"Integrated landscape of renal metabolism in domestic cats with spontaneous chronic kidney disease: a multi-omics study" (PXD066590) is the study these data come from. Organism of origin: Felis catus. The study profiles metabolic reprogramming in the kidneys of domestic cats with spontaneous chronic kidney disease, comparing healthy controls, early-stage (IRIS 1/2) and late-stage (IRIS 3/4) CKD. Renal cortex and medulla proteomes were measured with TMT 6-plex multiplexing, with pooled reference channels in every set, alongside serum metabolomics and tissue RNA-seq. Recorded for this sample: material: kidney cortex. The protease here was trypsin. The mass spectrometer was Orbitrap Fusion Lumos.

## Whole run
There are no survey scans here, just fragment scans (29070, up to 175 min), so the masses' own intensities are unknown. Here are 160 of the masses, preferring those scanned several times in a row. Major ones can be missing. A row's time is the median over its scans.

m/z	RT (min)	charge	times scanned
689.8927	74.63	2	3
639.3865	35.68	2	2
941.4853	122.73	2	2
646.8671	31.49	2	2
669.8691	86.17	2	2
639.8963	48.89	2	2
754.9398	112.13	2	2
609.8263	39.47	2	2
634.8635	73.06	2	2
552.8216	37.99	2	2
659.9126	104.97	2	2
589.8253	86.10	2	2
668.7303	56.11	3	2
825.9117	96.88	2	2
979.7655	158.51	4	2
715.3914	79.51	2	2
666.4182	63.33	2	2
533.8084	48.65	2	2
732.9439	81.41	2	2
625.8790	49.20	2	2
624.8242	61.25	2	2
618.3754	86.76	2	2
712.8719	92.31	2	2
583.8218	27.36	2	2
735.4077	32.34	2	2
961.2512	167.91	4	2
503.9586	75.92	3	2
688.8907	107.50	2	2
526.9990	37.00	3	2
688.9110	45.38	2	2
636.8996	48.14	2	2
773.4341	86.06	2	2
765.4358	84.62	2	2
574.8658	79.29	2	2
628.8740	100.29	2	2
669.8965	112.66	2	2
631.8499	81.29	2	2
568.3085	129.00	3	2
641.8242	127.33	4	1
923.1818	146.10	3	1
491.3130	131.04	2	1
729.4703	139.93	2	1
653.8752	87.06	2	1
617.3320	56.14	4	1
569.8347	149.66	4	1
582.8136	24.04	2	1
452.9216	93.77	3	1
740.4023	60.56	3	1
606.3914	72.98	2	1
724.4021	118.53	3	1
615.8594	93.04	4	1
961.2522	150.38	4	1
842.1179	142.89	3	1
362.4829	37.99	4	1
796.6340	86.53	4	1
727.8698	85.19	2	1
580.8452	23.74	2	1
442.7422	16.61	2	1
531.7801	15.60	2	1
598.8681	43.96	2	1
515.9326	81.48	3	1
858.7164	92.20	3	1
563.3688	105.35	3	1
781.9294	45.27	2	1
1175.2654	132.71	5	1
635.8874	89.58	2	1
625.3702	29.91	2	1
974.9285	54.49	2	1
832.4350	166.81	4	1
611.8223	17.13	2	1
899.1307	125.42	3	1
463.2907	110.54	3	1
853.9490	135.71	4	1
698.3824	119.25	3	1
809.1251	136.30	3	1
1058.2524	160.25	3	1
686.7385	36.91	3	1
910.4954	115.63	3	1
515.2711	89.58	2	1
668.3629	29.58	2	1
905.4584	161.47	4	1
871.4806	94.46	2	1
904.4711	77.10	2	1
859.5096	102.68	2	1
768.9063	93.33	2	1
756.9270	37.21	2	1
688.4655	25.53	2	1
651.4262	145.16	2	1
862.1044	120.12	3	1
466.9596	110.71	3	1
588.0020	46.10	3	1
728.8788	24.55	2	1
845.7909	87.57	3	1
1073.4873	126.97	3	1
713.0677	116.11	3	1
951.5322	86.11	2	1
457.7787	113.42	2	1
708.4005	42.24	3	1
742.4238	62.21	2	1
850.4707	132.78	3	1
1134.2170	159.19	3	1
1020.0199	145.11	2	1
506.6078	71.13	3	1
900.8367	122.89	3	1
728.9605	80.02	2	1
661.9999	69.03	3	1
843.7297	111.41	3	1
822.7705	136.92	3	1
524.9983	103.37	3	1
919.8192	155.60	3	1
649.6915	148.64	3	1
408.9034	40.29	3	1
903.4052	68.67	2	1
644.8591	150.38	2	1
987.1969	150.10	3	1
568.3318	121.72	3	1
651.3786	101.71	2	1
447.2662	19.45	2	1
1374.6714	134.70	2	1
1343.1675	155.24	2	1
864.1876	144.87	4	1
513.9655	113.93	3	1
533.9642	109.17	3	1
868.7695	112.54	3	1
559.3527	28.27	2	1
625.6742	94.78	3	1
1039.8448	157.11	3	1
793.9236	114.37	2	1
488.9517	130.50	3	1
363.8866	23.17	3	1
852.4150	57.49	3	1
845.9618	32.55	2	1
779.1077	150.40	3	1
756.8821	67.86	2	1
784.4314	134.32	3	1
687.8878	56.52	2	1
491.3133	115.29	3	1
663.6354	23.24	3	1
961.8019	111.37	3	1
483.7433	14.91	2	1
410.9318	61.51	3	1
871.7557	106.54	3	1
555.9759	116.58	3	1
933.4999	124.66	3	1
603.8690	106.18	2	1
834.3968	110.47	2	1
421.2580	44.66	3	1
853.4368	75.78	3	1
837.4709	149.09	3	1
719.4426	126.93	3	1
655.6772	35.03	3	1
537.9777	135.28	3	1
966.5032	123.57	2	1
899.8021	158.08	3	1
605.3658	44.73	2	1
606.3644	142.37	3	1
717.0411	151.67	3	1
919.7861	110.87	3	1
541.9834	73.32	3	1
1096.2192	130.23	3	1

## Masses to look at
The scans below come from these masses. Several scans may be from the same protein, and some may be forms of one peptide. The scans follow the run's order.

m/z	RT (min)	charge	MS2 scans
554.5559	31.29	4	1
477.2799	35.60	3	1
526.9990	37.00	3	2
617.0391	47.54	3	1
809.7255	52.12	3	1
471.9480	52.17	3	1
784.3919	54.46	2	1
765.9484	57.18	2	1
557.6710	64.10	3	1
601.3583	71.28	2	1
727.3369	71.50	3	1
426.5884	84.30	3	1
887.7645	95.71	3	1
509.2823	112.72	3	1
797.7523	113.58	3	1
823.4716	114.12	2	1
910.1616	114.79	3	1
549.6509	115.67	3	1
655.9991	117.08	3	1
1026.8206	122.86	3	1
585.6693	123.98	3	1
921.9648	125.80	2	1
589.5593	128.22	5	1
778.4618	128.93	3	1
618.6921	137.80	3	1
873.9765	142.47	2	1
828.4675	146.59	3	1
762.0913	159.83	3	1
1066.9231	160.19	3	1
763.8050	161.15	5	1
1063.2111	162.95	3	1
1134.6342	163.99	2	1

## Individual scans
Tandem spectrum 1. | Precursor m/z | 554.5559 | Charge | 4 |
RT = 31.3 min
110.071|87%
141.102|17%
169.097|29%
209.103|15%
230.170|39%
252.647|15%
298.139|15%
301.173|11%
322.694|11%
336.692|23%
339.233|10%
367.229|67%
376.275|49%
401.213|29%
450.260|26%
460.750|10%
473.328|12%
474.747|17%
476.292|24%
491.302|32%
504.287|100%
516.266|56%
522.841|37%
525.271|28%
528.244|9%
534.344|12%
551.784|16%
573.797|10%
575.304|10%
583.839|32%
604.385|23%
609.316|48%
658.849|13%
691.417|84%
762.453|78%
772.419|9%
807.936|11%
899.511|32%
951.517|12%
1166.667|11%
Proposed sequence: [TMT6plex]-HHPAEFTPAVHASLDK[TMT6plex] (0.99)
Source protein: Hemoglobin subunit alpha (HBA, P07405) (or a close relative)
Interpreted peaks:
110.071 imm(H)
141.102 internal PA-CO
169.097 internal PA
209.103 internal HA
230.170 whole tag
252.647 b2²⁺
298.139 internal PAE
301.173 b3²⁺
336.692 b4²⁺
339.233 a1
367.229 b1
376.275 y1
401.213 b5²⁺
450.260 y6²⁺
474.747 b6²⁺
476.292 a2
491.302 y2
504.287 b2
516.266 b7-H2O²⁺
525.271 b7²⁺
573.797 b8²⁺
583.839 y9²⁺
604.385 y3
609.316 b9²⁺
658.849 b10²⁺
691.417 y4
762.453 y5
772.419 y12²⁺
807.936 y13²⁺
899.511 y6
1166.667 y9

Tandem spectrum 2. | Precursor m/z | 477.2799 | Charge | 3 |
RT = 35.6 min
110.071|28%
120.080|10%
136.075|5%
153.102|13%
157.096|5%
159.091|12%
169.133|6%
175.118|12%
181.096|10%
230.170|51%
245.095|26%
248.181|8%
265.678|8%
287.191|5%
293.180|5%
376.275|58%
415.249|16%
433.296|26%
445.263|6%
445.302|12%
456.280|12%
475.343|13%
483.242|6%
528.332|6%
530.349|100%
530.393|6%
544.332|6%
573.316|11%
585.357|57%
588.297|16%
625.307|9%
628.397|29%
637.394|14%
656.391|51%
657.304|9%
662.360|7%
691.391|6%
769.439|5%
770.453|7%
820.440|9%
Proposed sequence: [TMT6plex]-GQIGAPM[Oxidation]PGK[TMT6plex] (0.99)
Source protein: pyruvate carboxylase (PC, A0ABI8ASF2)
Interpreted peaks:
230.170 whole tag
245.095 internal PM[Oxidation]
265.678 y3²⁺
287.191 b1
376.275 y1
415.249 b2
433.296 y2
528.332 b3
530.349 y3
585.357 b4
628.397 a5
656.391 b5

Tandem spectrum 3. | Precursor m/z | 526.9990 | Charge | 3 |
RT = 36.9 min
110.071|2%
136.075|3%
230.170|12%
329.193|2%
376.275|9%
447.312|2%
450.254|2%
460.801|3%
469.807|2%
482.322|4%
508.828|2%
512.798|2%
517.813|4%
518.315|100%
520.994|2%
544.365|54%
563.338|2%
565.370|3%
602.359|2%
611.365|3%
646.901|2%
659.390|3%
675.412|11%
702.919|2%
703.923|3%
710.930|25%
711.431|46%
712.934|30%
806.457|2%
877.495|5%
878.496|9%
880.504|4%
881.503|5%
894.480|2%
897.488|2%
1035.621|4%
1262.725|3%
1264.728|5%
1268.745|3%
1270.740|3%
Proposed sequence: [TMT6plex]-GYLK[TMT6plex]DPAK[TMT6plex] (0.99)
Source protein: Long-chain-fatty-acid--CoA ligase (ACSL1, A0ABI7X0L3)
Interpreted peaks:
136.075 imm(Y)
230.170 whole tag
376.275 y1
447.312 y2
450.254 b2
460.801 b4²⁺
508.828 y5²⁺
518.315 b5²⁺
520.994 parent-H2O³⁺
544.365 y3
563.338 b3
565.370 y6²⁺
602.359 b7²⁺
646.901 y7²⁺
659.390 y4
1035.621 b5

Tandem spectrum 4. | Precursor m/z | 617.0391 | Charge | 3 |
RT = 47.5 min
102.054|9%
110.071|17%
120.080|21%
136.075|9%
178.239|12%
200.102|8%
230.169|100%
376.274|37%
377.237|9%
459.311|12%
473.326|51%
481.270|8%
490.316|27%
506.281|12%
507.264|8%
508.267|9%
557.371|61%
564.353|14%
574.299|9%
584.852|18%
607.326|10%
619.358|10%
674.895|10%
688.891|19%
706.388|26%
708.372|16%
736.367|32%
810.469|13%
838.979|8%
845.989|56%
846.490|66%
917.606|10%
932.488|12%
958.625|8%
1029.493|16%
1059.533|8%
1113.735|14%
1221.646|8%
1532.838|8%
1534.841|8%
Proposed sequence: [TMT6plex]-FETEPVSK[TMT6plex]PK[TMT6plex] (0.99)
Source protein: CD2 associated protein (CD2AP, A0ABI7XTI8)
Interpreted peaks:
102.054 imm(E)
120.080 imm(F)
230.169 whole tag
376.274 y1
377.237 b1
459.311 y4²⁺
473.326 y2
506.281 b2
557.371 y6²⁺
607.326 b3
688.891 b8²⁺
708.372 a4
736.367 b4
917.606 y4
932.488 b6
1113.735 y6

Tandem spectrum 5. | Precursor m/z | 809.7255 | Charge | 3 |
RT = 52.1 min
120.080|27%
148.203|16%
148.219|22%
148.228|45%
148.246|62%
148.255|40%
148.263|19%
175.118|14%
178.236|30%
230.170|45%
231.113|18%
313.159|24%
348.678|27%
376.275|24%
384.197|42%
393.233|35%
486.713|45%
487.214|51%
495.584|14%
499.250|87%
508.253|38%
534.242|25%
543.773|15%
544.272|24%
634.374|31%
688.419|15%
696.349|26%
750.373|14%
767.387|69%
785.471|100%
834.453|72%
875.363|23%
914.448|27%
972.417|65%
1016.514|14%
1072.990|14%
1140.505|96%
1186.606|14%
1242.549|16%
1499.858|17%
Proposed sequence: none found

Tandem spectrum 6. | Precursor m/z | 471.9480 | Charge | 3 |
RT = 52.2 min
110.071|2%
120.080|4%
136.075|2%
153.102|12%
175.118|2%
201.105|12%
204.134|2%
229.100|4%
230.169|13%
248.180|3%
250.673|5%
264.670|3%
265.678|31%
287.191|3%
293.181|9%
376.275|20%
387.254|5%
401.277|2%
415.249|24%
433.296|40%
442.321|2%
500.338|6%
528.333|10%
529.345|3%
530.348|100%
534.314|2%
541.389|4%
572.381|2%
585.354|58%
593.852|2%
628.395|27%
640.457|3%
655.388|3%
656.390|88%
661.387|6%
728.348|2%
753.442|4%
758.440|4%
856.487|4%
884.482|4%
Relative to scan 2, the neutral mass is about 16.00 Da lighter. Shared peaks include scan 2's b2, b3, b4, b5, y1, y2, y3 and y3²⁺.
Proposed sequence: [TMT6plex]-GQIGAPMPGK[TMT6plex] (0.99)
Source protein: pyruvate carboxylase (PC, A0ABI8ASF2)
Interpreted peaks:
201.105 internal PM-CO
229.100 internal PM
230.169 whole tag
265.678 y3²⁺
287.191 b1
376.275 y1
387.254 a2
415.249 b2
433.296 y2
500.338 a3
528.333 b3
530.348 y3
585.354 b4
628.395 a5
656.390 b5
661.387 y4
753.442 b6
758.440 y5
856.487 a7
884.482 b7

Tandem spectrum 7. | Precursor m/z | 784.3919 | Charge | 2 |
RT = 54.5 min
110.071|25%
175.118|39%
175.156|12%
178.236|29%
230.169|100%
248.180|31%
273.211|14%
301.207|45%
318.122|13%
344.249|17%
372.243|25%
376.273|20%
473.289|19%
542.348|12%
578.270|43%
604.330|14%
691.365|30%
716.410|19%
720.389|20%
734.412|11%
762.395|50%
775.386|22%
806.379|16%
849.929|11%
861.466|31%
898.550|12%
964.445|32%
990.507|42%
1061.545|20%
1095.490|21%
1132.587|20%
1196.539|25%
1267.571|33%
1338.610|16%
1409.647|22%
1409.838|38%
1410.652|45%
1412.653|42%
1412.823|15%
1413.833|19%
Proposed sequence: [TMT6plex]-AATMSAVEAATC[Carbamidomethyl]R (0.99)
Source protein: Pyrroline-5-carboxylate reductase (PYCR3, A0ABI7VU80)
Interpreted peaks:
175.118 y1
230.169 whole tag
273.211 a1
301.207 b1
318.122 y2-NH3
344.249 a2
372.243 b2
473.289 b3
578.270 y5
604.330 b4
691.365 b5
762.395 b6
775.386 parent-H2O²⁺
806.379 y7
861.466 b7
964.445 y9
990.507 b8
1061.545 b9
1095.490 y10
1132.587 b10
1196.539 y11
1267.571 y12

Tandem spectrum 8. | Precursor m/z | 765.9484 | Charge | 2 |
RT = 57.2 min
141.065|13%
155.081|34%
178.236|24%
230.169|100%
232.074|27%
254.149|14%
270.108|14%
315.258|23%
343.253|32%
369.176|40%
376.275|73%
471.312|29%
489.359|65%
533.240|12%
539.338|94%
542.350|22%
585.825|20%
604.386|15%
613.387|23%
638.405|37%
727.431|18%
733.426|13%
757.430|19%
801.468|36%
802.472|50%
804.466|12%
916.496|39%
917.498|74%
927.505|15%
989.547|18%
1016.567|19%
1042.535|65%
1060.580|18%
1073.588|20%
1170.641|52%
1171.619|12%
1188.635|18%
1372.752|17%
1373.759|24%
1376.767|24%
Proposed sequence: [TMT6plex]-LQAANAEDIK[TMT6plex] (0.99)
Source protein: Nucleobindin-1 (NUCB1, A0ABI8A8E5)
Interpreted peaks:
230.169 whole tag
315.258 a1
343.253 b1
376.275 y1
471.312 b2
489.359 y2
542.350 b3
604.386 y3
613.387 b4
727.431 b5
733.426 y4
757.430 parent-NH3²⁺
804.466 y5
927.505 b7
989.547 y7
1042.535 b8
1060.580 y8
1170.641 y9-H2O
1171.619 y9-NH3
1188.635 y9

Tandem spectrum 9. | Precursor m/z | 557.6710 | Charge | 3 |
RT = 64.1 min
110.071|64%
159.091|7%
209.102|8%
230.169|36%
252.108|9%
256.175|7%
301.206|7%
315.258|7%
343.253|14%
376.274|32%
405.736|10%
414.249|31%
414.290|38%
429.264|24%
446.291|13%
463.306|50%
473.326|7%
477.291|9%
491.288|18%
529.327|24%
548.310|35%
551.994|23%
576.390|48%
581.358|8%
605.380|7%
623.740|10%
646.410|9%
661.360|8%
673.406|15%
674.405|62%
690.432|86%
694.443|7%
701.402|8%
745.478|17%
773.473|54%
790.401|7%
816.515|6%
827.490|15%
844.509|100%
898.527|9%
Proposed sequence: [TMT6plex]-IAPYVAHNLSK[TMT6plex] (0.99)
Source protein: pyruvate carboxylase (PC, A0ABI8ASF2)
Interpreted peaks:
110.071 imm(H)
209.102 internal AH
230.169 whole tag
252.108 internal HN
315.258 a1
343.253 b1
376.274 y1
405.736 y5-NH3²⁺
414.249 y5²⁺
414.290 b2
463.306 y2
491.288 b7²⁺
548.310 b8²⁺
551.994 parent-NH3³⁺
576.390 y3
646.410 a4
673.406 y4-NH3
674.405 b4
690.432 y4
745.478 a5
773.473 b5
816.515 a6
827.490 y5
844.509 b6
898.527 y6

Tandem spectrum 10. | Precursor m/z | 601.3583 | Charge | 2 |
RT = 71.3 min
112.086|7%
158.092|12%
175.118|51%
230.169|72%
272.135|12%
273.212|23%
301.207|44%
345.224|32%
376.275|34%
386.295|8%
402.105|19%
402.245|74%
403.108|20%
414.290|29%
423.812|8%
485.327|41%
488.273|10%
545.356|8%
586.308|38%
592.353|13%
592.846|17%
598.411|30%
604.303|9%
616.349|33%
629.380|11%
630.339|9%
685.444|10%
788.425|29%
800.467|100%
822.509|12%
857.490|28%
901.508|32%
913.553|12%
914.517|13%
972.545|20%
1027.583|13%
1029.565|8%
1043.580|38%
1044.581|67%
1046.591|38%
Proposed sequence: [TMT6plex]-ALAISDLNR (0.99)
Source protein: pyruvate carboxylase (PC, A0ABI8ASF2)
Interpreted peaks:
112.086 imm(R-NH3)
158.092 y1-NH3
175.118 y1
230.169 whole tag
272.135 y2-NH3
273.212 a1
301.207 b1
386.295 a2
402.245 y3
414.290 b2
485.327 b3
592.353 parent-H2O²⁺
592.846 parent-NH3²⁺
598.411 b4
604.303 y5
685.444 b5
788.425 y7
800.467 b6
901.508 y8
913.553 b7

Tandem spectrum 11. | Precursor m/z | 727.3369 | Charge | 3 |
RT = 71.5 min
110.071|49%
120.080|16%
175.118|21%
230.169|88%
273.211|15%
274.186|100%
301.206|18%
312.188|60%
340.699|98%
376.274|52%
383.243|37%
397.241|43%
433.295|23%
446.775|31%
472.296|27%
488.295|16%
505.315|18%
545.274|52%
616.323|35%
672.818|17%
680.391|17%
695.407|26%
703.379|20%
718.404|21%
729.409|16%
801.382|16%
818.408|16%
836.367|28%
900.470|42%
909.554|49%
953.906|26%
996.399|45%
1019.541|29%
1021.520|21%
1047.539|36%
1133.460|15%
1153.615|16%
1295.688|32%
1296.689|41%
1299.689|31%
Proposed sequence: [TMT6plex]-NANSLGGGFHC[Carbamidomethyl]WTC[Carbamidomethyl]DVR (0.98)
Source protein: Glycine amidinotransferase (GATM, A0ABI8A4C5)
Interpreted peaks:
110.071 imm(H)
120.080 imm(F)
175.118 y1
230.169 whole tag
274.186 y2
397.241 b2-H2O
616.323 b4
672.818 b11²⁺
729.409 b5
836.367 y6
900.470 b8
953.906 b15²⁺
996.399 y7
1019.541 a9
1047.539 b9
1133.460 y8

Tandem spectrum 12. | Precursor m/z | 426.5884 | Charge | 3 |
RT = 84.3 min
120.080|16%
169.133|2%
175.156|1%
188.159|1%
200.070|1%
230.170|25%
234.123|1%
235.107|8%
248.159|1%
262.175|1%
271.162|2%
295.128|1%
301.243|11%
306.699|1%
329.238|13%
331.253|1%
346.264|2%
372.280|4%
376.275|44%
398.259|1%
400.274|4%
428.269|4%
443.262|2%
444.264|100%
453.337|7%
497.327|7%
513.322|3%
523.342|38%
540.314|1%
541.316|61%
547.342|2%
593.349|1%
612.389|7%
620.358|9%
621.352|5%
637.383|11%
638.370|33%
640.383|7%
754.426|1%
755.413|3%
Proposed sequence: [TMT6plex]-VDPVN[Deamidated]FK[TMT6plex] (0.99)
Source protein: Hemoglobin subunit alpha (HBA, P07405) (or a close relative)
Interpreted peaks:
120.080 imm(F)
230.170 whole tag
262.175 y2²⁺
301.243 a1
329.238 b1
376.275 y1
444.264 b2
513.322 a3
523.342 y2
541.316 b3
612.389 a4
620.358 y3-H2O
638.370 y3
640.383 b4
755.413 b5

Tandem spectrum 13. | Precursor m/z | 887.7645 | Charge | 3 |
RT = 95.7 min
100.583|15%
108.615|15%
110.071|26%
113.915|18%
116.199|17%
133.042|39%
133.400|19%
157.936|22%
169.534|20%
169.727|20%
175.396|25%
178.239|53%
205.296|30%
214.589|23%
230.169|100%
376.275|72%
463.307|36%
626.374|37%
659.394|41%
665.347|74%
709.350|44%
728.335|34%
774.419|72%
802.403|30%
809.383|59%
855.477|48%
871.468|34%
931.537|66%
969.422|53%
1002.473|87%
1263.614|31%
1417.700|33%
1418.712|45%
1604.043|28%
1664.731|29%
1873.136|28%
Proposed sequence: K[TMT6plex]DVSPDLSC[Carbamidomethyl]ADELSEC[Carbamidomethyl]YSK[TMT6plex] (0.55); alternatively [TMT6plex]-KDVSPDLSC[Carbamidomethyl]ADELSEC[Carbamidomethyl]YSK[TMT6plex] (0.35)
Source protein: Chloride channel CLIC-like protein 1 (CLCC1, A0ABI7ZH99)
Interpreted peaks under the best match:
133.042 imm(C(cam))
230.169 whole tag
376.275 y1
463.307 y2
626.374 y3
659.394 b4
709.350 b11²⁺
871.468 b6
1002.473 y6
1417.700 b11
1418.712 b11+i

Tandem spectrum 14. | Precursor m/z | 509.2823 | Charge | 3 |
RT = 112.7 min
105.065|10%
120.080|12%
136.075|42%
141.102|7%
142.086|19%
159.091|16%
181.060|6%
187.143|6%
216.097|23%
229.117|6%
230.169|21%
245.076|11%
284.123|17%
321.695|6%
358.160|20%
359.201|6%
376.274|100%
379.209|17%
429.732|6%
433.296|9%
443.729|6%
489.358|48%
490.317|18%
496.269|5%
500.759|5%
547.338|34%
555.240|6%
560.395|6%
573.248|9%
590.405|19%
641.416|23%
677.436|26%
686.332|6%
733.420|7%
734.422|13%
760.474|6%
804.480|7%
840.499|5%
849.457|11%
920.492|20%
Proposed sequence: SQIDELYSTIK[TMT6plex] (0.99)
Source protein: Long-chain-fatty-acid--CoA ligase (ACSL1, A0ABI7X0L3)
Interpreted peaks:
136.075 imm(Y)
216.097 b2
229.117 internal ID
230.169 whole tag
245.076 internal DE
358.160 internal IDE
376.274 y1
489.358 y2
555.240 b5-H2O
573.248 b5
590.405 y3
677.436 y4
686.332 b6
840.499 y5

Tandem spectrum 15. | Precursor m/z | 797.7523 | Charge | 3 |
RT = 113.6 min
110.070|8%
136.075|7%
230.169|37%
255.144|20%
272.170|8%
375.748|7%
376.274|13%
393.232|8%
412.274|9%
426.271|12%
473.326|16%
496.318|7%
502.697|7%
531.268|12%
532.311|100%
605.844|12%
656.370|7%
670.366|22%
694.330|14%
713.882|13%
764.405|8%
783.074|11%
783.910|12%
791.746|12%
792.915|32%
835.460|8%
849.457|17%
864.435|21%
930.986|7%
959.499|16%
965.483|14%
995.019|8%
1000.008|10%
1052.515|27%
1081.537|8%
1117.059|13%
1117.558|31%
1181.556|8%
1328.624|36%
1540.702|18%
Proposed sequence: [TMT6plex]-YK[TMT6plex]TPDFESTGLYGAMPR (0.99)
Source protein: Glycine amidinotransferase (GATM, A0ABI8A4C5)
Interpreted peaks:
136.075 imm(Y)
230.169 whole tag
255.144 y2-NH3
272.170 y2
375.748 b2²⁺
393.232 b1
426.271 b3²⁺
531.268 y5
532.311 b5²⁺
605.844 b6²⁺
670.366 b7²⁺
694.330 y6
713.882 b8²⁺
764.405 b9²⁺
783.910 b10-H2O²⁺
791.746 parent-H2O³⁺
792.915 b10²⁺
849.457 b11²⁺
864.435 y8
930.986 b12²⁺
959.499 b13²⁺
965.483 y9
995.019 b14²⁺
1000.008 y16²⁺
1052.515 y10
1181.556 y11
1328.624 y12
1540.702 y14

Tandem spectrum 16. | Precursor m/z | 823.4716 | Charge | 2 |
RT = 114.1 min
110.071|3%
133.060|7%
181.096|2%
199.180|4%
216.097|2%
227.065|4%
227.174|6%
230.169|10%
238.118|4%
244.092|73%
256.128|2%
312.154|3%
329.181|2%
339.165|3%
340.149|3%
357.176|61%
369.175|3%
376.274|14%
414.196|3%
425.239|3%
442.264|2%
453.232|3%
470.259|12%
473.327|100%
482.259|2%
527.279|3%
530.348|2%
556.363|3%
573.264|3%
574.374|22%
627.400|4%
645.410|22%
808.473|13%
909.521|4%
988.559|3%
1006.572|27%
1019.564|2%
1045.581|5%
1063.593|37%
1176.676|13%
Proposed sequence: DQLLLGPTYATPK[TMT6plex] (0.99)
Source protein: Trifunctional enzyme subunit beta, mitochondrial (HADHB, A0ABI7XL76)
Interpreted peaks:
199.180 internal LL-CO
216.097 a2
227.065 b2-NH3
227.174 internal LL
230.169 whole tag
238.118 internal GPT-H2O
244.092 b2
256.128 internal GPT
329.181 a3
339.165 b3-H2O
340.149 b3-NH3
357.176 b3
376.274 y1
442.264 a4
453.232 b4-NH3
470.259 b4
473.327 y2
556.363 y3-H2O
574.374 y3
627.400 y4-H2O
645.410 y4
808.473 y5
909.521 y6
988.559 y7-H2O
1006.572 y7
1045.581 y8-H2O
1063.593 y8
1176.676 y9

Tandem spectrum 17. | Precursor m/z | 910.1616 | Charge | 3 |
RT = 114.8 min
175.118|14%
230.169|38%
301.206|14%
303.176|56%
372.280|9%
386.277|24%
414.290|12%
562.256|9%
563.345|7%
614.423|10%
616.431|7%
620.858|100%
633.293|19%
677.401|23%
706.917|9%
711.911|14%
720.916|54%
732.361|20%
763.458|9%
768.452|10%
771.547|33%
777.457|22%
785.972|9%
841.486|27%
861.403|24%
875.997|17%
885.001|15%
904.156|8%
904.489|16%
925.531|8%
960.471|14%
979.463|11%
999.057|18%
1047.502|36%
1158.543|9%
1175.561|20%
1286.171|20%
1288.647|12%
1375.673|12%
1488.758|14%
Proposed sequence: [TMT6plex]-ALK[TMT6plex]PPC[Carbamidomethyl]DLSLQSVEVAGSDGAR (0.99)
Source protein: Long-chain-fatty-acid--CoA ligase (ACSL1, A0ABI7X0L3)
Interpreted peaks:
175.118 y1
230.169 whole tag
301.206 b1
303.176 y3
386.277 b3²⁺
414.290 b2
562.256 y6
563.345 b6²⁺
620.858 b7²⁺
633.293 y7
677.401 b8²⁺
711.911 b9-H2O²⁺
720.916 b9²⁺
732.361 y8
768.452 b10-H2O²⁺
771.547 b3
777.457 b10²⁺
841.486 b11²⁺
861.403 y9
875.997 b12-H2O²⁺
885.001 b12²⁺
904.156 parent-H2O³⁺
904.489 parent-NH3³⁺
925.531 b13-H2O²⁺
960.471 y10
979.463 y19²⁺
999.057 b14²⁺
1047.502 y11
1158.543 y12-NH3
1175.561 y12
1288.647 y13
1375.673 y14
1488.758 y15

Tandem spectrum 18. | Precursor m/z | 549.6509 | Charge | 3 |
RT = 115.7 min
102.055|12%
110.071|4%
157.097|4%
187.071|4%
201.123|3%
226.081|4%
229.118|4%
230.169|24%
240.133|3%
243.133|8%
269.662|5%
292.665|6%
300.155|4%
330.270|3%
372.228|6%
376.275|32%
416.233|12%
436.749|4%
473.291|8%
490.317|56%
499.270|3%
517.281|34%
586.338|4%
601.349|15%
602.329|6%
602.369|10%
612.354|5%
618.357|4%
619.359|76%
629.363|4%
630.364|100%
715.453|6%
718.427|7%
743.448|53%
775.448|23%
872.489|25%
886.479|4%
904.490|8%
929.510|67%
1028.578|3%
Proposed sequence: [TMT6plex]-ADTLLEGVENK[TMT6plex] (0.99)
Source protein: Long-chain-fatty-acid--CoA ligase (ACSL1, A0ABI7X0L3)
Interpreted peaks:
102.055 imm(E)
157.097 internal GV
187.071 internal EG
201.123 internal VE-CO
229.118 internal VE
230.169 whole tag
243.133 internal LE
300.155 internal LEG
376.275 y1
416.233 b2
473.291 y2-NH3
490.317 y2
499.270 b3-H2O
517.281 b3
601.349 y3-H2O
602.329 y3-NH3
602.369 a4
612.354 b4-H2O
619.359 y3
630.364 b4
715.453 a5
718.427 y4
743.448 b5
775.448 y5
872.489 b6
886.479 y6-H2O
904.490 y6
929.510 b7
1028.578 b8

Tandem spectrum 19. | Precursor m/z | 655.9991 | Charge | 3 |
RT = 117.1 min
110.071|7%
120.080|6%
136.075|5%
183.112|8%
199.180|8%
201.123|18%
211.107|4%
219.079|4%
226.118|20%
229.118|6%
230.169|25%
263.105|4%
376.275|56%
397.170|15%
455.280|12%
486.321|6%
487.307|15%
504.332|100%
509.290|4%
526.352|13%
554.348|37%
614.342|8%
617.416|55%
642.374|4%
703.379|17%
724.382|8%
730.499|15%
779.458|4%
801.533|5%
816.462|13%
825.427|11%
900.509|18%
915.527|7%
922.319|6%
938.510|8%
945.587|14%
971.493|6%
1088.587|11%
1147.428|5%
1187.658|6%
Proposed sequence: EVADMSEC[Carbamidomethyl]VGSALIQK[TMT6plex] (0.99)
Source protein: Long-chain-fatty-acid--CoA ligase (ACSL1, A0ABI7X0L3)
Interpreted peaks:
201.123 a2
211.107 b2-H2O
219.079 internal MS
229.118 b2
230.169 whole tag
376.275 y1
397.170 b4-H2O
486.321 y2-H2O
487.307 y2-NH3
504.332 y2
617.416 y3
730.499 y4
801.533 y5
922.319 b8
945.587 y7
1147.428 b11-H2O
1187.658 y9-NH3

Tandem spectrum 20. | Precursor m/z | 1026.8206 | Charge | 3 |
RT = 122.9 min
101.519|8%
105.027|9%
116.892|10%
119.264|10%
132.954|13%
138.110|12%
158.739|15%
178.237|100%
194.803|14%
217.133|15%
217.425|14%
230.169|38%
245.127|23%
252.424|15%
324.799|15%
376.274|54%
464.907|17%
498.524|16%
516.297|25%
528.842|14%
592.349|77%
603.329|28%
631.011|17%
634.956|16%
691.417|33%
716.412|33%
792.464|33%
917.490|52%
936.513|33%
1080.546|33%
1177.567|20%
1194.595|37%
Proposed sequence: [TMT6plex]-SAQSLSNYNPFEDEDDTGSTVSEK[TMT6plex] (0.90)
Source protein: Protein kinase C and casein kinase substrate in neurons 2 (PACSIN2, A0ABI7Y6R8)
Interpreted peaks:
217.133 internal PF-CO
230.169 whole tag
245.127 internal PF
376.274 y1
516.297 b3
592.349 y3
603.329 b4
691.417 y4
716.412 b5
792.464 y5
917.490 b7
936.513 y7
1080.546 b8
1177.567 b9-NH3
1194.595 b9

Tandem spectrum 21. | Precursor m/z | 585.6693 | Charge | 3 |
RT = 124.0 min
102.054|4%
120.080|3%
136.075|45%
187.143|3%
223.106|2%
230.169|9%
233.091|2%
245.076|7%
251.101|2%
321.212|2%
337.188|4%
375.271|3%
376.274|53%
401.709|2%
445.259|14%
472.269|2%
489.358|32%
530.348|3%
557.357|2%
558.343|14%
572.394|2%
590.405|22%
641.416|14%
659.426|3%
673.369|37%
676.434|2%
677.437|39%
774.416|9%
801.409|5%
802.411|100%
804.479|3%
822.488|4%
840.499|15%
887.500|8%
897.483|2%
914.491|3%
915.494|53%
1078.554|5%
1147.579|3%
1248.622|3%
Compared with scan 14, the neutral mass is about 229.16 Da heavier. Shared peaks include scan 14's y1, y2, y3, y4 and y5. Moved by the same mass: that scan's b2 to 445.259, b5 to 802.411, b6 to 915.494.
Proposed sequence: [TMT6plex]-SQIDELYSTIK[TMT6plex] (0.99)
Source protein: Long-chain-fatty-acid--CoA ligase (ACSL1, A0ABI7X0L3)
Interpreted peaks:
102.054 imm(E)
136.075 imm(Y)
223.106 internal YS-CO
230.169 whole tag
233.091 internal YS-H2O
245.076 internal DE
251.101 internal YS
376.274 y1
445.259 b2
489.358 y2
530.348 a3
558.343 b3
572.394 y3-H2O
590.405 y3
659.426 y4-H2O
673.369 b4
677.437 y4
774.416 a5
802.411 b5
822.488 y5-H2O
840.499 y5
887.500 a6
897.483 b6-H2O
915.494 b6
1078.554 b7
1147.579 b8-H2O
1248.622 b9-H2O

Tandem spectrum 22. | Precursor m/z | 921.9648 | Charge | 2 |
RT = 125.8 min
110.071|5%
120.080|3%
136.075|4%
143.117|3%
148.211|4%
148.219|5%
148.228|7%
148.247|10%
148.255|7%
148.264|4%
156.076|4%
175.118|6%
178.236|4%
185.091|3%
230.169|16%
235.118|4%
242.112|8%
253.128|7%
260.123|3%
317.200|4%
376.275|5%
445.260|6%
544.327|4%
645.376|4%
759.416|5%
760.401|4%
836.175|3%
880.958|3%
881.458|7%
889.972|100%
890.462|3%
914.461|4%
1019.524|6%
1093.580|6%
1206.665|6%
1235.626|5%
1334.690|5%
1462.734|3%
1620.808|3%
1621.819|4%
Proposed sequence: [TMT6plex]-SQVTN[Deamidated]YLGIEWM[Oxidation]R (0.80)
Source protein: Glycine amidinotransferase (GATM, A0ABI8A4C5), if the peptide is right
Interpreted peaks:
136.075 imm(Y)
175.118 y1
230.169 whole tag
317.200 b1
445.260 b2
544.327 b3
645.376 b4
760.401 b5
1019.524 b7-NH3
1093.580 b8
1206.665 b9
1462.734 y12-CH4SO

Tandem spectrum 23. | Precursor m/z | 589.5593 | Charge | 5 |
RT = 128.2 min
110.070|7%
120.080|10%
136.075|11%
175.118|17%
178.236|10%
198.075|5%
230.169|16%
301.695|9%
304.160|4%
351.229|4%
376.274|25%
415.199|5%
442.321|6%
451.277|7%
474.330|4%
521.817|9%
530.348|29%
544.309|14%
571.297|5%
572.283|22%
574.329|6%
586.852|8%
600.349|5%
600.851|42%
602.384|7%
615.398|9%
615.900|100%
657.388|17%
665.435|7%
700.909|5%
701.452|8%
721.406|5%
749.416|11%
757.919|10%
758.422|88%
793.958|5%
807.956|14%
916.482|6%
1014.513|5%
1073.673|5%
Proposed sequence: [TMT6plex]-K[TMT6plex]AQDEGLLSDVVPFK[TMT6plex]VPGK[TMT6plex] (0.99)
Source protein: Trifunctional enzyme subunit beta, mitochondrial (HADHB, A0ABI7XL76)
Interpreted peaks:
120.080 imm(F)
230.169 whole tag
376.274 y1
451.277 b4²⁺
530.348 y3
544.309 b6²⁺
600.851 b7²⁺
602.384 internal PFK[TMT6plex]
615.900 y7²⁺
657.388 b8²⁺
665.435 y8²⁺
700.909 b9²⁺
701.452 internal VPFK[TMT6plex]
749.416 b10-H2O²⁺
758.422 b10²⁺
807.956 b11²⁺

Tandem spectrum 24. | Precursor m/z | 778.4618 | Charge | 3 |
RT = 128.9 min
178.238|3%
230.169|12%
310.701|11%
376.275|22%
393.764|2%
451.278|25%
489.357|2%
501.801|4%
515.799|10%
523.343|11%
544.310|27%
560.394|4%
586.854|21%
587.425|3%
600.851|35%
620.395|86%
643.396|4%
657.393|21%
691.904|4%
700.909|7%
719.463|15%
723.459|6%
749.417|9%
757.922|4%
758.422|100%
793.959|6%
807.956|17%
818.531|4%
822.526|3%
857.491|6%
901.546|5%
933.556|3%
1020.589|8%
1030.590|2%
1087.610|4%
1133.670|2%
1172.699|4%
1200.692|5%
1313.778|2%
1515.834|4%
Compared with scan 23, this peptide measures about 610.40 Da lighter. Recurring here: that scan's b4²⁺, b6²⁺, b7²⁺, b8²⁺, b9²⁺, b10²⁺, b11²⁺ and y1. Moved by the same mass, divided by the ion's charge: scan 23's y7²⁺ to 310.701 (y3²⁺ here).
Proposed sequence: [TMT6plex]-K[TMT6plex]AQDEGLLSDVVPFK[TMT6plex] (0.99)
Source protein: Trifunctional enzyme subunit beta, mitochondrial (HADHB, A0ABI7XL76)
Interpreted peaks:
230.169 whole tag
310.701 y3²⁺
376.275 y1
393.764 b3²⁺
451.278 b4²⁺
515.799 b5²⁺
523.343 y2
544.310 b6²⁺
587.425 b1
600.851 b7²⁺
620.395 y3
657.393 b8²⁺
691.904 b9-H2O²⁺
700.909 b9²⁺
719.463 y4
749.417 b10-H2O²⁺
758.422 b10²⁺
807.956 b11²⁺
818.531 y5
857.491 b12²⁺
901.546 b4
933.556 y6
1020.589 y7
1030.590 b5
1087.610 b6
1133.670 y8
1172.699 a7
1200.692 b7
1313.778 b8
1515.834 b10

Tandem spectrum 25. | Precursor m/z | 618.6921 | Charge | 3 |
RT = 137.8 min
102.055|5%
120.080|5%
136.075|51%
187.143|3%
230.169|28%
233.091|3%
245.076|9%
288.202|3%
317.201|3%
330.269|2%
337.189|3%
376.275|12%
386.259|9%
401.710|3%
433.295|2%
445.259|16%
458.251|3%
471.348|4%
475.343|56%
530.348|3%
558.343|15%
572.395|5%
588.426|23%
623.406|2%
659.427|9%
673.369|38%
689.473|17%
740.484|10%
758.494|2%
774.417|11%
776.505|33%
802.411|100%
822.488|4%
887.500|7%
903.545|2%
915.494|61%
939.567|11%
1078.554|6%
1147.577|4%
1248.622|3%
Relative to scan 21, the neutral mass is about 99.07 Da heavier. Recurring here: scan 21's b2, b3, b4, b5, b6 and b7. Moved by the same mass: scan 21's y1 to 475.343 (y2 here), y2 to 588.426 (y3 here), y3 to 689.473 (y4 here), y4 to 776.505 (y5 here), y5 to 939.567 (y6 here).
Proposed sequence: [TMT6plex]-SQIDELYSTIK[TMT6plex]V (0.99)
Source protein: Long-chain-fatty-acid--CoA ligase (ACSL1, A0ABI7X0L3)
Interpreted peaks:
102.055 imm(E)
136.075 imm(Y)
230.169 whole tag
245.076 internal DE
317.201 b1
445.259 b2
471.348 internal IK[TMT6plex]
475.343 y2
530.348 a3
558.343 b3
572.395 internal TIK[TMT6plex]
588.426 y3
659.427 internal STIK[TMT6plex]
673.369 b4
689.473 y4
758.494 y5-H2O
774.417 a5
776.505 y5
802.411 b5
887.500 a6
915.494 b6
939.567 y6
1078.554 b7
1147.577 b8-H2O
1248.622 b9-H2O

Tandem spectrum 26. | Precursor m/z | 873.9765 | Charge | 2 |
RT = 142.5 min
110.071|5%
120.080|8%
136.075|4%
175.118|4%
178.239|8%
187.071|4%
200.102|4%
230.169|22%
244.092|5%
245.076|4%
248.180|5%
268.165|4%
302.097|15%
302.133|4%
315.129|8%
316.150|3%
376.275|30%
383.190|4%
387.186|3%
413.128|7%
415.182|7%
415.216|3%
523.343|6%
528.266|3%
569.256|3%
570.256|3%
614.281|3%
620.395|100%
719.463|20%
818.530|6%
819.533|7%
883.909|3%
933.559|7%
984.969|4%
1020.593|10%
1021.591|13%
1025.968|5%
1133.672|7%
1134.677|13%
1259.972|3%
Compared with scan 24, this peptide measures about 586.43 Da lighter. Shared peaks include scan 24's y1, y2, y3, y4, y5, y6, y7 and y8. Shifted by that mass: that scan's b4 to 315.129 (b3 here), b7 to 614.281 (b6 here).
Proposed sequence: AQDEGLLSDVVPFK[TMT6plex] (0.99)
Source protein: Trifunctional enzyme subunit beta, mitochondrial (HADHB, A0ABI7XL76)
Interpreted peaks:
120.080 imm(F)
187.071 internal EG
200.102 b2
230.169 whole tag
244.092 internal QD
245.076 internal DE
302.097 internal DEG
302.133 internal SDV
315.129 b3
316.150 internal LSD
376.275 y1
415.182 internal DEGL
415.216 internal LSDV
523.343 y2
614.281 b6
620.395 y3
719.463 y4
818.530 y5
933.559 y6
1020.593 y7
1133.672 y8

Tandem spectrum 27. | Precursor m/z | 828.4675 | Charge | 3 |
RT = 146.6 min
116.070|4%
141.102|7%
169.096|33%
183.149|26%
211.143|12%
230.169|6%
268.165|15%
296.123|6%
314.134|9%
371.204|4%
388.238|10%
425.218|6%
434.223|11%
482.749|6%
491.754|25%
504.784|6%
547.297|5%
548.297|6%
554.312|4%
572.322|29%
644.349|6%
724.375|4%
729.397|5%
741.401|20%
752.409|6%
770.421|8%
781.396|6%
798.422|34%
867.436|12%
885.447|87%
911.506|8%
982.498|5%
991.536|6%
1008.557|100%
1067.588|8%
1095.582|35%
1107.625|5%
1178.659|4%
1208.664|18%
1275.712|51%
Proposed sequence: [TMT6plex]-ASPSPTDPIIPAVPIGPPPAGFR (0.99)
Source protein: pyruvate carboxylase (PC, A0ABI8ASF2)
Interpreted peaks:
141.102 internal PA-CO
169.096 internal PA
183.149 internal PI-CO
211.143 internal PI
230.169 whole tag
268.165 internal PAV
296.123 internal PTD-H2O
314.134 internal PTD
371.204 y7²⁺
388.238 b2
504.784 y10²⁺
547.297 y5
554.312 y11²⁺
572.322 b4
644.349 y6
724.375 y7-NH3
741.401 y7
752.409 b6-H2O
770.421 b6
781.396 y8-NH3
798.422 y8
867.436 b7-H2O
885.447 b7
911.506 y9
982.498 b8
991.536 y10-NH3
1008.557 y10
1067.588 a9
1095.582 b9
1107.625 y11
1178.659 y12
1208.664 b10
1275.712 y13

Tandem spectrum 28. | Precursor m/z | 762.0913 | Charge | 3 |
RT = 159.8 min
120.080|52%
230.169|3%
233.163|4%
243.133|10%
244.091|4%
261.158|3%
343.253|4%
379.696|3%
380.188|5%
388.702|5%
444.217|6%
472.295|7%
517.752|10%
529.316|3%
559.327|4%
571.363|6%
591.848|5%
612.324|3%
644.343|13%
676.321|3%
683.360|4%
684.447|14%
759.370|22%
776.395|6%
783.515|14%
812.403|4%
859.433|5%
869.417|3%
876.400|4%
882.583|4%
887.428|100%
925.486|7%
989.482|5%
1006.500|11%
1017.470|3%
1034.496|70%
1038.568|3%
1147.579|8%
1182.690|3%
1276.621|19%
Proposed sequence: [TMT6plex]-DILIVVGNEIIEAPM[Oxidation]AWR (0.90)
Source protein: Glycine amidinotransferase (GATM, A0ABI8A4C5)
Interpreted peaks:
230.169 whole tag
571.363 b3
612.324 y5-CH4SO
676.321 y5
683.360 y6-CH4SO
684.447 b4
783.515 b5
812.403 y7-CH4SO
876.400 y7
882.583 b6
925.486 y8-CH4SO
989.482 y8
1038.568 y9-CH4SO
1182.690 b9

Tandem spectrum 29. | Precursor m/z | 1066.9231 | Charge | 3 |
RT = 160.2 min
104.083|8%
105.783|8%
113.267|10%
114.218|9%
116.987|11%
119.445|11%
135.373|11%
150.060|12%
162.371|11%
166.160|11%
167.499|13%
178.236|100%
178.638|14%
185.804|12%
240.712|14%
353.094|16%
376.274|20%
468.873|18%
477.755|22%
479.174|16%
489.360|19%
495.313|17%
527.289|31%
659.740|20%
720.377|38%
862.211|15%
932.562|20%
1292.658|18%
Proposed sequence: [TMT6plex]-HTIMAGNVVTGEMVEELILSGADIIK[TMT6plex] (0.60)
Source protein: GMP reductase (GMPR2, A0ABI8A1I7), if the peptide is right
Interpreted peaks:
376.274 y1
477.755 b7²⁺
489.360 y2
527.289 b8²⁺
720.377 b12²⁺
932.562 y7

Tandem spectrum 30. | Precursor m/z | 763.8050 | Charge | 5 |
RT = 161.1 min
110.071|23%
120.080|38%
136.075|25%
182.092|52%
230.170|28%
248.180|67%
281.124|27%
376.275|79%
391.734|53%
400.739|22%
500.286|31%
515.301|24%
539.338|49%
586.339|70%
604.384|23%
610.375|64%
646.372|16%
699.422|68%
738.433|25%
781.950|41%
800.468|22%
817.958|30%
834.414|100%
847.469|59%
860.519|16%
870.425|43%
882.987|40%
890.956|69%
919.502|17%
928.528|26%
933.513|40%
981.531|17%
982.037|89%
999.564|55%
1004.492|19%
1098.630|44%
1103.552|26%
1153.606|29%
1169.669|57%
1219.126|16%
Proposed sequence: [TMT6plex]-VADALTQAVAHM[Oxidation]DDLPTAM[Oxidation]SALSDLHAYK[TMT6plex]LR (0.75); alternatively [TMT6plex]-VADALTQAVAHMDDLPTAM[Oxidation]SALSDLH[Oxidation]AYK[TMT6plex]LR (0.10)
Source protein: Hemoglobin subunit alpha (HBA, P07405) (or a close relative)
Interpreted peaks under the best match:
110.071 imm(H)
136.075 imm(Y)
230.170 whole tag
515.301 b3
586.339 b4
699.422 b5
800.468 b6
928.528 b7
999.564 b8
1098.630 b9
1169.669 b10

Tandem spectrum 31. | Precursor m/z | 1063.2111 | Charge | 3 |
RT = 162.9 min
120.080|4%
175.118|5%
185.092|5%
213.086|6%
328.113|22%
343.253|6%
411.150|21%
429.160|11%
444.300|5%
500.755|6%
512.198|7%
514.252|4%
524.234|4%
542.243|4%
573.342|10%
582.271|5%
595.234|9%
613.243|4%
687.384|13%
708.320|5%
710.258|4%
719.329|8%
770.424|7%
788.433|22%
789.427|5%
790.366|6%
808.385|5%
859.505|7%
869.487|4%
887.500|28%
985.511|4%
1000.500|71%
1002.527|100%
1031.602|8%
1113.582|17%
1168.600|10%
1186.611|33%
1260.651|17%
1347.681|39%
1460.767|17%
Proposed sequence: [TMT6plex]-ITENTVDPSPDDTLISFLPLAHMFER (0.99)
Source protein: Long-chain-fatty-acid--CoA ligase (ACSL1, A0ABI7X0L3)
Interpreted peaks:
120.080 imm(F)
175.118 y1
185.092 internal PS
213.086 internal DP
328.113 internal PDD
343.253 b1
429.160 internal PDDT
444.300 b2
500.755 y8²⁺
512.198 internal PSPDD
542.243 internal PDDTL
573.342 b3
582.271 y4
613.243 internal PSPDDT
687.384 b4
719.329 y5
770.424 b5-H2O
788.433 b5
790.366 y6
859.505 a6
869.487 b6-H2O
887.500 b6
1000.500 y8
1002.527 b7
1113.582 y9
1168.600 b9-H2O
1186.611 b9
1260.651 y10
1347.681 y11
1460.767 y12

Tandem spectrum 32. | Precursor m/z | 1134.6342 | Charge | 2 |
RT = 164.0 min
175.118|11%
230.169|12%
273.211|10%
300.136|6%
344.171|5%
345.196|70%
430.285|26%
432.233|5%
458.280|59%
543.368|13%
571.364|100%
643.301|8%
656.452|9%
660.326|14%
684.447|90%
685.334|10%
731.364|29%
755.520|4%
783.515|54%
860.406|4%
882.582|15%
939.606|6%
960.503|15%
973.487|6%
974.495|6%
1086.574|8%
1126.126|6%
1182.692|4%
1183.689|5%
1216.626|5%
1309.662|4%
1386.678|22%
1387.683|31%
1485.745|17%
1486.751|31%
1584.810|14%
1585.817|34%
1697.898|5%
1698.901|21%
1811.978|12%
Relative to scan 28, this peptide measures about 16.00 Da lighter. The peaks in common include scan 28's b3, b4, b5, b6 and b9. Moved by the same mass: scan 28's y5 to 660.326, y7 to 860.406, y8 to 973.487.
Proposed sequence: [TMT6plex]-DILIVVGNEIIEAPMAWR (0.99)
Source protein: Glycine amidinotransferase (GATM, A0ABI8A4C5)
Interpreted peaks:
175.118 y1
230.169 whole tag
300.136 internal APM
344.171 y2-NH3
345.196 b1
430.285 a2
432.233 y3
458.280 b2
543.368 a3
571.364 b3
643.301 y5-NH3
656.452 a4
660.326 y5
684.447 b4
685.334 y12-NH3²⁺
731.364 y6
755.520 a5
783.515 b5
860.406 y7
882.582 b6
939.606 b7
973.487 y8
974.495 y8+i
1086.574 y9
1126.126 parent-NH3²⁺
1182.692 b9
1183.689 b9+i
1386.678 y12
1387.683 y12+i
1485.745 y13
1584.810 y14
1697.898 y15

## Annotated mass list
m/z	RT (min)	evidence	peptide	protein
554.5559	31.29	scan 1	[TMT6plex]-HHPAEFTPAVHASLDK[TMT6plex]	HBA (or a close relative)
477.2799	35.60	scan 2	[TMT6plex]-GQIGAPM[Oxidation]PGK[TMT6plex]	pyruvate carboxylase (A0ABI8ASF2)
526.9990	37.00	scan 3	[TMT6plex]-GYLK[TMT6plex]DPAK[TMT6plex]	ACSL1
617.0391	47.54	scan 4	[TMT6plex]-FETEPVSK[TMT6plex]PK[TMT6plex]	CD2AP
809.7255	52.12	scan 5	unlabelled	-
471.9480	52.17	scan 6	[TMT6plex]-GQIGAPMPGK[TMT6plex]	pyruvate carboxylase (A0ABI8ASF2)
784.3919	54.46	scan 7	[TMT6plex]-AATMSAVEAATC[Carbamidomethyl]R	PYCR3
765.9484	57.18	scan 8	[TMT6plex]-LQAANAEDIK[TMT6plex]	NUCB1
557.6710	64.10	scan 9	[TMT6plex]-IAPYVAHNLSK[TMT6plex]	pyruvate carboxylase (A0ABI8ASF2)
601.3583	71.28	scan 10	[TMT6plex]-ALAISDLNR	pyruvate carboxylase (A0ABI8ASF2)
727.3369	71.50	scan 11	[TMT6plex]-NANSLGGGFHC[Carbamidomethyl]WTC[Carbamidomethyl]DVR	GATM
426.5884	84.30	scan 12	[TMT6plex]-VDPVN[Deamidated]FK[TMT6plex]	HBA (or a close relative)
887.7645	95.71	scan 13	K[TMT6plex]DVSPDLSC[Carbamidomethyl]ADELSEC[Carbamidomethyl]YSK[TMT6plex] (site uncertain)	CLCC1
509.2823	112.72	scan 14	SQIDELYSTIK[TMT6plex]	ACSL1
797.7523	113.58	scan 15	[TMT6plex]-YK[TMT6plex]TPDFESTGLYGAMPR	GATM
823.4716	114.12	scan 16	DQLLLGPTYATPK[TMT6plex]	HADHB
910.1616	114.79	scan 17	[TMT6plex]-ALK[TMT6plex]PPC[Carbamidomethyl]DLSLQSVEVAGSDGAR	ACSL1
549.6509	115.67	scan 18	[TMT6plex]-ADTLLEGVENK[TMT6plex]	ACSL1
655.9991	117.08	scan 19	EVADMSEC[Carbamidomethyl]VGSALIQK[TMT6plex]	ACSL1
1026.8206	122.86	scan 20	[TMT6plex]-SAQSLSNYNPFEDEDDTGSTVSEK[TMT6plex]	PACSIN2
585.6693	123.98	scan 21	[TMT6plex]-SQIDELYSTIK[TMT6plex]	ACSL1
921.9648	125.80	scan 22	[TMT6plex]-SQVTN[Deamidated]YLGIEWM[Oxidation]R (uncertain)	GATM, if the peptide is right
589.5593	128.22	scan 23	[TMT6plex]-K[TMT6plex]AQDEGLLSDVVPFK[TMT6plex]VPGK[TMT6plex]	HADHB
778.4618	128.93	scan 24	[TMT6plex]-K[TMT6plex]AQDEGLLSDVVPFK[TMT6plex]	HADHB
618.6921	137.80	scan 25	[TMT6plex]-SQIDELYSTIK[TMT6plex]V	ACSL1
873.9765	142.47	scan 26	AQDEGLLSDVVPFK[TMT6plex]	HADHB
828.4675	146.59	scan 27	[TMT6plex]-ASPSPTDPIIPAVPIGPPPAGFR	pyruvate carboxylase (A0ABI8ASF2)
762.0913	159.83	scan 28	[TMT6plex]-DILIVVGNEIIEAPM[Oxidation]AWR	GATM
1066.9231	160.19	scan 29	[TMT6plex]-HTIMAGNVVTGEMVEELILSGADIIK[TMT6plex] (uncertain)	GMPR2, if the peptide is right
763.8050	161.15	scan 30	[TMT6plex]-VADALTQAVAHM[Oxidation]DDLPTAM[Oxidation]SALSDLHAYK[TMT6plex]LR (site uncertain)	HBA (or a close relative)
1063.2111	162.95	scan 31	[TMT6plex]-ITENTVDPSPDDTLISFLPLAHMFER	ACSL1
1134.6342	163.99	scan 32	[TMT6plex]-DILIVVGNEIIEAPMAWR	GATM

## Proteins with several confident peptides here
- Scans 1, 12 and 30: 3 peptides of Hemoglobin subunit alpha (HBA, P07405). These scans cover residues 62-99 and 112-127 of its 141 residues.
- Scans 2, 6, 9, 10 and 27: 4 peptides of pyruvate carboxylase (PC, A0ABI8ASF2). These scans cover residues 585-607, 655-665, 1127-1135 and 1175-1184 of its 1243 residues.
- Scans 3, 14, 17, 18, 19, 21, 25 and 31: 7 peptides of Long-chain-fatty-acid--CoA ligase (ACSL1, A0ABI7X0L3). These scans cover residues 50-71, 125-140, 206-216, 303-328, 518-525 and 687-698 of its 698 residues.
- Scans 11, 15, 28 and 32: 3 peptides of Glycine amidinotransferase (GATM, A0ABI8A4C5). These scans cover residues 185-219 and 429-445 of its 455 residues. Scan 22 may belong here too.
- Scans 16, 23, 24 and 26: 4 peptides of Trifunctional enzyme subunit beta, mitochondrial (HADHB, A0ABI7XL76). These scans cover residues 289-307 and 384-396 of its 509 residues.